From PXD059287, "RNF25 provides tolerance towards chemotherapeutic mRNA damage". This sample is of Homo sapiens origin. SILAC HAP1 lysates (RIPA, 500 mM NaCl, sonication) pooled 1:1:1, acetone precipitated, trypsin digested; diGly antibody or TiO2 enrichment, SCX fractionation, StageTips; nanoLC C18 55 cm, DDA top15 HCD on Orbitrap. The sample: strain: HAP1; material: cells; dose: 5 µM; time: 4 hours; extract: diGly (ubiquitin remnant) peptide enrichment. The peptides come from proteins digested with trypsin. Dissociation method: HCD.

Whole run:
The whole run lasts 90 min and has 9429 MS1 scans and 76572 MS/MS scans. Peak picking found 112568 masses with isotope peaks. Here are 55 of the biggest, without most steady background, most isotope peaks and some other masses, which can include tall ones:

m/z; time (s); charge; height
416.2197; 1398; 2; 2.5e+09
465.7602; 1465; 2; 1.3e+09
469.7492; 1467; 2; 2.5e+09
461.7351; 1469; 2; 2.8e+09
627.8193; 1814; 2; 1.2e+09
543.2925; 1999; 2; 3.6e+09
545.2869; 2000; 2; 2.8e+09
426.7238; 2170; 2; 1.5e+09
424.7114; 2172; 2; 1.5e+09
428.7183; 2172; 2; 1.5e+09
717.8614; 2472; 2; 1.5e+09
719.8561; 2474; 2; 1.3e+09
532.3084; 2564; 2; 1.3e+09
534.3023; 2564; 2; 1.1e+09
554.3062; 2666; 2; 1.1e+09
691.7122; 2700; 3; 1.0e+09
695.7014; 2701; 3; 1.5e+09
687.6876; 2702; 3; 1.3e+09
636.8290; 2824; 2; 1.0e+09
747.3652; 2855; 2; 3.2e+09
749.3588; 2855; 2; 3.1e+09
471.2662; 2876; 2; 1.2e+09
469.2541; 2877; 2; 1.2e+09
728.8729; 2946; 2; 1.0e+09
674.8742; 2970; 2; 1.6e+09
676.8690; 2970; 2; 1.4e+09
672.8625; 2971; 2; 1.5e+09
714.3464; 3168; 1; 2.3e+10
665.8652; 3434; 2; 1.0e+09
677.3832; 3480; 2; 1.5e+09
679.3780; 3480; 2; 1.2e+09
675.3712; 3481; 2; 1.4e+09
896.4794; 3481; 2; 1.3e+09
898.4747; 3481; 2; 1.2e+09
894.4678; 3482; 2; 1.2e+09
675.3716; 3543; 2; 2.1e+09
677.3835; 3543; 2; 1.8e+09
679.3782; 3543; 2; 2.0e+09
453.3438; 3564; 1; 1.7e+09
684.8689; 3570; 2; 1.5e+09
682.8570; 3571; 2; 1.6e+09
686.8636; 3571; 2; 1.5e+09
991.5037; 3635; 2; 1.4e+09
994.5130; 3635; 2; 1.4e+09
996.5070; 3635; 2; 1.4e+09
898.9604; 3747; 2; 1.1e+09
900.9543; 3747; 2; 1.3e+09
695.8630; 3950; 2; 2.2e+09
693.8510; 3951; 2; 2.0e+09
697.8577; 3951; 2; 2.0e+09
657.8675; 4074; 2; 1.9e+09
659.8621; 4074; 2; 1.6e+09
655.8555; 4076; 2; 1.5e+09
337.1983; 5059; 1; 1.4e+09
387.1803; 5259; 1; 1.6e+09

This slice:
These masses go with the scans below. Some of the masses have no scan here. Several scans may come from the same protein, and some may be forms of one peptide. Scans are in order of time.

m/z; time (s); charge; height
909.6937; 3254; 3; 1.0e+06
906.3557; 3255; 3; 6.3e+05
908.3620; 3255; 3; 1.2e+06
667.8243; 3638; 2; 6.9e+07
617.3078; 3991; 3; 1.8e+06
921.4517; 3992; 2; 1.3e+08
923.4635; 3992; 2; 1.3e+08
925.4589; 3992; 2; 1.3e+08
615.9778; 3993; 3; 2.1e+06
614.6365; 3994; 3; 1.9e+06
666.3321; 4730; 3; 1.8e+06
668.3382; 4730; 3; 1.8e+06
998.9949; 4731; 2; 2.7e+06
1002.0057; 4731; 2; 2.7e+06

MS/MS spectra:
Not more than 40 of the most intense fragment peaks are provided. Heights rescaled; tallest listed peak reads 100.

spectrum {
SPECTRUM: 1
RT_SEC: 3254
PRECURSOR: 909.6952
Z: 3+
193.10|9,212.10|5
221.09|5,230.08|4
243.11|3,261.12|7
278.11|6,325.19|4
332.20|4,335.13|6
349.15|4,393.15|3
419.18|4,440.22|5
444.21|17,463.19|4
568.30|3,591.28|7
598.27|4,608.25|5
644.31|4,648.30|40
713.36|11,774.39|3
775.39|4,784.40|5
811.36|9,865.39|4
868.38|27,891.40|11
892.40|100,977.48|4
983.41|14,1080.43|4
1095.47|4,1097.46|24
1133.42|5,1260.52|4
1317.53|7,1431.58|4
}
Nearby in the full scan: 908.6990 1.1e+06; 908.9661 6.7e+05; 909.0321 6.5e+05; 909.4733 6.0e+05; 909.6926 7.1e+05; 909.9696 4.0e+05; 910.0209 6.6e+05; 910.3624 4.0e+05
Peptide call: GAYGGGYGGYDDYNGYNDGYGFGSDR(+10)
Assignment confidence: confident, 99%
Close rivals: none found
From: Heterogeneous nuclear ribonucleoprotein H (HNRNPH1, P31943)
Identified fragments:
- y6, 648.30
- y8, 868.38
- y10, 1097.46
- y4, 444.21
- y9, 983.41
- y7, 811.36
- internal YG-CO, 193.10
- y5, 591.28
- y12, 1317.53
- internal YN, 278.11
- b12, 1133.42
- internal YG, 221.09
- b7-H2O, 608.25
- y11, 1260.52
- y13, 1431.58
- internal ND, 230.08
- y10-NH3, 1080.43
- b6, 463.19
- b4, 349.15

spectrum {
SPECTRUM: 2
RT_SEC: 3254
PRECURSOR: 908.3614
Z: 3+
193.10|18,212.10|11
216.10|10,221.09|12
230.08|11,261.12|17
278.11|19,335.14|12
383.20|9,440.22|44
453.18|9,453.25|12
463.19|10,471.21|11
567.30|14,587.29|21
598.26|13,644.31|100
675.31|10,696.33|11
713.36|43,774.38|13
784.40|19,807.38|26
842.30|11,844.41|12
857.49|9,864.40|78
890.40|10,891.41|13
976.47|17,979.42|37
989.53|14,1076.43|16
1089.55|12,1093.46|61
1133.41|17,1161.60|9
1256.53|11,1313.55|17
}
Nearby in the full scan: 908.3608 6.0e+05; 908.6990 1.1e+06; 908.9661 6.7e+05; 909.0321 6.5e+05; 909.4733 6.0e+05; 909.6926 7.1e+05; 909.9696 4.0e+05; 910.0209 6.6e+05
Against scan 1, the neutral mass is about 4.00 Da lighter. The peaks in common include that scan's b6 and b12. Shifted by that mass: that scan's y6 to 644.31, y7 to 807.38, y8 to 864.40, y9 to 979.42, y10 to 1093.46.
Peptide call: GAYGGGYGGYDDYNGYNDGYGFGSDR(+6)
Assignment confidence: fairly confident, 90%
Close rivals: none found
From: Heterogeneous nuclear ribonucleoprotein H (HNRNPH1, P31943)
Identified fragments:
- y6, 644.31
- y8, 864.40
- y10, 1093.46
- y4, 440.22
- y9, 979.42
- y7, 807.38
- y5, 587.29
- internal YN, 278.11
- internal YG-CO, 193.10
- y12, 1313.55
- b12, 1133.41
- internal YNG, 335.14
- internal YG, 221.09
- internal ND, 230.08
- y4-NH3++, 212.10
- y11, 1256.53
- b6, 463.19
- y3, 383.20

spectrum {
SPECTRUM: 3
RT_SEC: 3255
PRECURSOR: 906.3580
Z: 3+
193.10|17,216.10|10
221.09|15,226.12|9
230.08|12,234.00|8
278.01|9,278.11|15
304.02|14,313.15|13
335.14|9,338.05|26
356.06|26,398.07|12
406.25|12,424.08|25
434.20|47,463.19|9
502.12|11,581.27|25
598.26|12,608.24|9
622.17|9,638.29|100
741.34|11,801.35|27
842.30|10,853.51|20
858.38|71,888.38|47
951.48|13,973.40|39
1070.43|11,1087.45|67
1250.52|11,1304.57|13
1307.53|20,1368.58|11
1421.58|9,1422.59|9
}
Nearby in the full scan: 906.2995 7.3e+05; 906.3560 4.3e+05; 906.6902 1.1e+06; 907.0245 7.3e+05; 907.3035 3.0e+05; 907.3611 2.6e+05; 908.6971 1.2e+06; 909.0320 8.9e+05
Compared with scan 2, this peptide measures about 6.01 Da lighter. Shared peaks include that scan's b6. Moved by the same mass: that scan's y4 to 434.20, y6 to 638.29, y7 to 801.35, y8 to 858.38, y9 to 973.40.
Peptide call: GAYGGGYGGYDDYNGYNDGYGFGSDR
Assignment confidence: fairly confident, 90%
Close rivals: none found
From: Heterogeneous nuclear ribonucleoprotein H (HNRNPH1, P31943)
Identified fragments:
- y6, 638.29
- y8, 858.38
- y10, 1087.45
- y4, 434.20
- y9, 973.40
- y7, 801.35
- y5, 581.27
- y12, 1307.53
- internal YG-CO, 193.10
- internal YN, 278.11
- internal YG, 221.09
- internal ND, 230.08
- y10-NH3, 1070.43
- y11, 1250.52
- b7-H2O, 608.24
- y13 iso1, 1422.59
- internal YNG, 335.14
- y13, 1421.58
- b6, 463.19

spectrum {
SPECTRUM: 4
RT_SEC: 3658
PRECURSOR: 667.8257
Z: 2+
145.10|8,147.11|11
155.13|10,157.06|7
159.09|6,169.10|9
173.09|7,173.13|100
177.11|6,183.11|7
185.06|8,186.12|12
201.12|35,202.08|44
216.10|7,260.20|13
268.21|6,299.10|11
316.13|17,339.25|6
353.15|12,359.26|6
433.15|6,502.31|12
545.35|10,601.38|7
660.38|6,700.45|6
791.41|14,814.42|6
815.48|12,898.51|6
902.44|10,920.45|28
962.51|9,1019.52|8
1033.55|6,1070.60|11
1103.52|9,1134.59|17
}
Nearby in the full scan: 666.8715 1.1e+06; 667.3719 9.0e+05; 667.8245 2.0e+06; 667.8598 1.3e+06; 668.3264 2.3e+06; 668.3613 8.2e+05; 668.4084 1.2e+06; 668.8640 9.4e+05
Peptide call: SNNVEMDWVLK
Assignment confidence: confident, 99%
Close rivals: none found
From: Heterogeneous nuclear ribonucleoprotein H (HNRNPH1, P31943)
Identified fragments:
- b2, 202.08
- y7, 920.45
- b3, 316.13
- y6, 791.41
- y2, 260.20
- y1, 147.11
- b3-NH3, 299.10
- y4, 545.35
- y7-H2O, 902.44
- b2-NH3, 185.06
- y8, 1019.52
- internal MDW, 433.15
- y3, 359.26
- immonium W, 159.09

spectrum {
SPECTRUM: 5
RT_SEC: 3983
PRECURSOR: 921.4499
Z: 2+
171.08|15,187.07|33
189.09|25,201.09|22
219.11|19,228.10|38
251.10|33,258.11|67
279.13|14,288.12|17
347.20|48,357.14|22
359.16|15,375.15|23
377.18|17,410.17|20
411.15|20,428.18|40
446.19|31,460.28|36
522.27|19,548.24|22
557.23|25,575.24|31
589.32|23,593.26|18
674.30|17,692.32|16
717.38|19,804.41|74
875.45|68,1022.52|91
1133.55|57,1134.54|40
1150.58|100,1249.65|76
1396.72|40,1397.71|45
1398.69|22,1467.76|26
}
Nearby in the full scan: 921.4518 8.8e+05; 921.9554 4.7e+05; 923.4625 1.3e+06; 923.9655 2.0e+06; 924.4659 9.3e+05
Peptide call: STGEAFVQFASQEIAEK
Assignment confidence: confident, 99%
Close rivals: none found
From: Heterogeneous nuclear ribonucleoprotein H (HNRNPH1, P31943) (or a close relative)
Identified fragments:
- y10, 1150.58
- y9, 1022.52
- y11, 1249.65
- y7, 804.41
- y8, 875.45
- internal QE, 258.11
- y10-NH3, 1133.55
- y3, 347.20
- b5-H2O, 428.18
- y12, 1396.72
- b3-H2O, 228.10
- y4, 460.28
- internal GE, 187.07
- b5, 446.19
- b6-H2O, 575.24
- y13, 1467.76
- b2, 189.09
- y5, 589.32
- b4, 375.15
- internal EA, 201.09
- b4-H2O, 357.14
- y6, 717.38
- internal AF, 219.11
- internal FVQF, 522.27
- b6, 593.26
- internal TGE, 288.12
- b7, 692.32
- internal TGEA, 359.16
- b2-H2O, 171.08

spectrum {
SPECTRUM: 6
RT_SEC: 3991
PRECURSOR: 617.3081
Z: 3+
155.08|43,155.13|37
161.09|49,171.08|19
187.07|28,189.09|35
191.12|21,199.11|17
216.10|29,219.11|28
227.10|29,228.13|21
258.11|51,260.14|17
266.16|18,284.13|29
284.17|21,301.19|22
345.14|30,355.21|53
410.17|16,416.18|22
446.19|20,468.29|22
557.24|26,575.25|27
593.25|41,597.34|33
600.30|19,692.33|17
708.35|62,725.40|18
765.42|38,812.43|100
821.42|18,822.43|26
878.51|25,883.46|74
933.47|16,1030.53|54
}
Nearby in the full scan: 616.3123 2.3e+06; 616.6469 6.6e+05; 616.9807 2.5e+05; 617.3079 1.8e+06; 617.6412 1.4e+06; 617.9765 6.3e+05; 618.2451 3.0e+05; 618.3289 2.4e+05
Relative to scan 5, this peptide measures about 8.02 Da heavier. Shared peaks include that scan's b2, b5, b6 and b7. Moved by the same mass: scan 5's y3 to 355.21, y4 to 468.29, y5 to 597.34, y6 to 725.40, y7 to 812.43.
Peptide call: STGEAFVQFASQEIAEK(+8)
Assignment confidence: confident, 99%
Close rivals: none found
From: Heterogeneous nuclear ribonucleoprotein H (HNRNPH1, P31943) (or a close relative)
Identified fragments:
- y7, 812.43
- y8, 883.46
- y9, 1030.53
- y3, 355.21
- internal QE, 258.11
- a2, 161.09
- b6, 593.25
- y1, 155.13
- b2, 189.09
- y5, 597.34
- internal SQE, 345.14
- internal SQ, 216.10
- internal GE, 187.07
- internal AF, 219.11
- b6-H2O, 575.25
- y4, 468.29
- internal ASQE, 416.18
- internal VQ, 228.13
- internal AF-CO, 191.12
- y2, 284.17
- b5, 446.19
- b2-H2O, 171.08
- y2-H2O, 266.16
- y6, 725.40
- b7, 692.33

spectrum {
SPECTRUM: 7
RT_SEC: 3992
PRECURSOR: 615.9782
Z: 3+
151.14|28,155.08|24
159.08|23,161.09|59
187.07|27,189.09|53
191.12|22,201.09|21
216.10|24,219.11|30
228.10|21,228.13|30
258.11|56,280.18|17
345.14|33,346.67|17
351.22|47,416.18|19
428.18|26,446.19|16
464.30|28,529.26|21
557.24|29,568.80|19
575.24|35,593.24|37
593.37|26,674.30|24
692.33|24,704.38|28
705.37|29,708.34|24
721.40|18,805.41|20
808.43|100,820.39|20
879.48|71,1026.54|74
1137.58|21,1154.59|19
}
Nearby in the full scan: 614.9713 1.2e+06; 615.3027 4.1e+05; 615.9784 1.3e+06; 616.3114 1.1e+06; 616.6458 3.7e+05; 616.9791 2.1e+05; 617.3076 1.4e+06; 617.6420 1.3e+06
Compared with scan 5, this peptide measures about 4.03 Da heavier. Recurring here: that scan's b2, b5 and b7. Shifted by that mass: that scan's y3 to 351.22, y4 to 464.30, y6 to 721.40, y7 to 808.43, y8 to 879.48.
Peptide call: STGEAFVQFASQEIAEK(+4)
Assignment confidence: confident, 99%
Close rivals: none found
From: Heterogeneous nuclear ribonucleoprotein H (HNRNPH1, P31943) (or a close relative)
Identified fragments:
- y7, 808.43
- y9, 1026.54
- y8, 879.48
- a2, 161.09
- internal QE, 258.11
- b2, 189.09
- y3, 351.22
- b6-H2O, 575.24
- internal SQE, 345.14
- internal AF, 219.11
- internal VQ, 228.13
- y6-NH3, 704.38
- y4, 464.30
- y1, 151.14
- internal GE, 187.07
- b5-H2O, 428.18
- internal SQ, 216.10
- b7, 692.33
- internal TG, 159.08
- internal AF-CO, 191.12
- y10-NH3, 1137.58
- internal EA, 201.09
- b3-H2O, 228.10
- y10-H2O++, 568.80
- y6, 721.40
- y2, 280.18
- b5, 446.19

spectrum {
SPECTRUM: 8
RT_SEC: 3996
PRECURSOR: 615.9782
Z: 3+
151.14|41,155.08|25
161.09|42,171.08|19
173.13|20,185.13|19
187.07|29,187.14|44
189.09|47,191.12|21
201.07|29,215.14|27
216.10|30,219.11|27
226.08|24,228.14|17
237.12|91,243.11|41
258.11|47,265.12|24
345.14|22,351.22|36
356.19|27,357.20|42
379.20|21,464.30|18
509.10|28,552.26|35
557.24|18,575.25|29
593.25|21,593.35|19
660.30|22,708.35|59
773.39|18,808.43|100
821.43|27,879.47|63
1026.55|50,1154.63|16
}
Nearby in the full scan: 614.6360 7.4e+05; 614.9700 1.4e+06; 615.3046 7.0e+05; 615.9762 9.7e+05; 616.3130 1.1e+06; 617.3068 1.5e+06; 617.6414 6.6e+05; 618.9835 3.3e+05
The same precursor as scan 7 and at about the same time. Shared peaks include scan 7's b2, y1, y3, y4, y7, y8 and y9.
Peptide call: STGEAFVQFASQEIAEK(+4)
Assignment confidence: confident, 99%
Close rivals: none found
From: Heterogeneous nuclear ribonucleoprotein H (HNRNPH1, P31943) (or a close relative)
Identified fragments:
- y7, 808.43
- y8, 879.47
- y9, 1026.55
- internal GEA, 258.11
- b2, 189.09
- a2, 161.09
- y1, 151.14
- y3, 351.22
- b6-H2O, 575.25
- internal SQE, 345.14
- y5, 593.35
- b2-H2O, 171.08
- y4, 464.30

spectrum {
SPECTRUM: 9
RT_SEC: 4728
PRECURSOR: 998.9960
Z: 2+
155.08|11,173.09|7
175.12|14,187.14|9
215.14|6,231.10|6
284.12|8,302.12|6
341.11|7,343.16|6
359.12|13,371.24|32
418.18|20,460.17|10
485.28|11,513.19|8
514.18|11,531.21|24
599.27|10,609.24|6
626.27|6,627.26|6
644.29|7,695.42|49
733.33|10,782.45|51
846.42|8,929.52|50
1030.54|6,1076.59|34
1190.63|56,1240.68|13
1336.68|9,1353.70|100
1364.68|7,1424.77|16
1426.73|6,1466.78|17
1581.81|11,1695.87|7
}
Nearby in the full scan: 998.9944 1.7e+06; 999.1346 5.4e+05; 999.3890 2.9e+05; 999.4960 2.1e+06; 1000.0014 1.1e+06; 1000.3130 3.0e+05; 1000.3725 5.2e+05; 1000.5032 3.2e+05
Peptide call: ATENDIYNFFSPLNPVR
Assignment confidence: confident, 99%
Close rivals: none found
From: Heterogeneous nuclear ribonucleoprotein H (HNRNPH1, P31943) (or a close relative)
Identified fragments:
- y11, 1353.70
- y10, 1190.63
- y7, 782.45
- y8, 929.52
- y6, 695.42
- y9, 1076.59
- y3, 371.24
- b5, 531.21
- y12, 1466.78
- y1, 175.12
- internal END, 359.12
- y13, 1581.81
- b2-H2O, 155.08
- y4, 485.28
- b5-NH3, 514.18
- internal TEND, 460.17
- y11-NH3, 1336.68
- b5-H2O, 513.19
- b3-H2O, 284.12
- b6, 644.29
- internal END-H2O, 341.11
- b2, 173.09
- b6-NH3, 627.26
- b6-H2O, 626.27
- internal NDI, 343.16
- internal TE, 231.10

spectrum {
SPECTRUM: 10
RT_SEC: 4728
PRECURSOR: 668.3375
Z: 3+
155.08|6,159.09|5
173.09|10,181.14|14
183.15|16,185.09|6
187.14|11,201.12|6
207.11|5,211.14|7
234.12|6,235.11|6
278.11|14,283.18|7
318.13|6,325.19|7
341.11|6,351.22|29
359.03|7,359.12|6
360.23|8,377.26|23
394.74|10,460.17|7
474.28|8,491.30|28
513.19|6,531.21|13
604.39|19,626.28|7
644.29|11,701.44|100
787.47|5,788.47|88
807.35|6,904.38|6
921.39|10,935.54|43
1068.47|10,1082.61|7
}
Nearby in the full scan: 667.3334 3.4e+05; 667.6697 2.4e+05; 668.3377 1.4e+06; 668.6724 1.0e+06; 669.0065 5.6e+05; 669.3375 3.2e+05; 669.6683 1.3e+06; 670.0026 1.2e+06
Compared with scan 9, the neutral mass is about 6.01 Da heavier. Recurring here: that scan's b2, b5 and b6. Moved by the same mass: that scan's y3 to 377.26, y4 to 491.30, y6 to 701.44, y7 to 788.47, y8 to 935.54.
Peptide call: ATENDIYNFFSPLNPVR(+6)
Assignment confidence: confident, 99%
Close rivals: none found
From: Heterogeneous nuclear ribonucleoprotein H (HNRNPH1, P31943) (or a close relative)
Identified fragments:
- y6, 701.44
- y7, 788.47
- y8, 935.54
- y6++, 351.22
- y4, 491.30
- y3, 377.26
- y5, 604.39
- internal PL-CO, 183.15
- y1, 181.14
- internal YN, 278.11
- b5, 531.21
- b6, 644.29
- b8, 921.39
- b9, 1068.47
- b2, 173.09
- y7++, 394.74
- y4-NH3, 474.28
- y3-NH3, 360.23
- y9, 1082.61
- internal PLN, 325.19
- internal PL, 211.14
- internal TEND, 460.17
- b6-H2O, 626.28
- b2-H2O, 155.08
- internal END, 359.12
- internal FS, 235.11
- b8-NH3, 904.38
- b7, 807.35
- internal SP, 185.09
- internal END-H2O, 341.11
- b5-H2O, 513.19
- internal FS-CO, 207.11

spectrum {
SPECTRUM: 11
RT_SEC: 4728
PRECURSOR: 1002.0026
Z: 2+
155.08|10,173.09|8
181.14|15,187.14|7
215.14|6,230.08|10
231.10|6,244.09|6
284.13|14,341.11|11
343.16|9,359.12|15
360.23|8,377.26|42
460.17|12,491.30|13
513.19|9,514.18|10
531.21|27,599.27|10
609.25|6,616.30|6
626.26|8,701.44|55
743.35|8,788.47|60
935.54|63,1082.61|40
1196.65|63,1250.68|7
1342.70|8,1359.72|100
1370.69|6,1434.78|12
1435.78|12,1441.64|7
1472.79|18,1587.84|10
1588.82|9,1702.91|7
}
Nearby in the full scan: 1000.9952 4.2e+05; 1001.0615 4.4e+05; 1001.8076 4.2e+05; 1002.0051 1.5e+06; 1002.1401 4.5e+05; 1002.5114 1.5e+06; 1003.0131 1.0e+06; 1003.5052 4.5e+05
The same neutral mass as scan 10, in a different charge state and at about the same time. Shared peaks include scan 10's b5, y1, y3, y4, y6, y7, y8 and y9.
Peptide call: ATENDIYNFFSPLNPVR(+6)
Assignment confidence: confident, 99%
Close rivals: none found
From: Heterogeneous nuclear ribonucleoprotein H (HNRNPH1, P31943) (or a close relative)
Identified fragments:
- y11, 1359.72
- y8, 935.54
- y10, 1196.65
- y7, 788.47
- y6, 701.44
- y3, 377.26
- y9, 1082.61
- b5, 531.21
- y12, 1472.79
- y1, 181.14
- internal END, 359.12
- b3-H2O, 284.13
- y4, 491.30
- internal TEND, 460.17
- internal END-H2O, 341.11
- b5-NH3, 514.18
- b2-H2O, 155.08
- y13, 1587.84
- internal ND, 230.08
- internal NDI, 343.16
- b5-H2O, 513.19
- b2, 173.09
- y3-NH3, 360.23
- internal EN, 244.09
- internal TE, 231.10

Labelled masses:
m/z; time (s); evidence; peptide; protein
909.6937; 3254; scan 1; GAYGGGYGGYDDYNGYNDGYGFGSDR(+10); HNRNPH1
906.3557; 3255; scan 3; GAYGGGYGGYDDYNGYNDGYGFGSDR; HNRNPH1
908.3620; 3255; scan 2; GAYGGGYGGYDDYNGYNDGYGFGSDR(+6); HNRNPH1
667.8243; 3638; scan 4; SNNVEMDWVLK; HNRNPH1
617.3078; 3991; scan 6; STGEAFVQFASQEIAEK(+8); HNRNPH1 (or a close relative)
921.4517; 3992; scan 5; STGEAFVQFASQEIAEK; HNRNPH1 (or a close relative)
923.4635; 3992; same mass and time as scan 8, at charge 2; STGEAFVQFASQEIAEK(+4); HNRNPH1 (or a close relative)
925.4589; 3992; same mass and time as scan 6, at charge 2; STGEAFVQFASQEIAEK(+8); HNRNPH1 (or a close relative)
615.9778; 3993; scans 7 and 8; STGEAFVQFASQEIAEK(+4); HNRNPH1 (or a close relative)
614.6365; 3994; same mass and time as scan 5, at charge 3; STGEAFVQFASQEIAEK; HNRNPH1 (or a close relative)
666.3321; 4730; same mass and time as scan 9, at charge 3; ATENDIYNFFSPLNPVR; HNRNPH1 (or a close relative)
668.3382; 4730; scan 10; ATENDIYNFFSPLNPVR(+6); HNRNPH1 (or a close relative)
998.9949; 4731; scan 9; ATENDIYNFFSPLNPVR; HNRNPH1 (or a close relative)
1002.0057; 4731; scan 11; ATENDIYNFFSPLNPVR(+6); HNRNPH1 (or a close relative)

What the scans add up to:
- Scans 1, 2, 3, 4, 5, 6, 7, 8, 9, 10 and 11: 4 peptides of Heterogeneous nuclear ribonucleoprotein H (HNRNPH1, P31943). These scans cover residues 88-98, 151-167, 234-259 and 300-316 of its 449 residues. 2 of the peptides could also come from a close relative.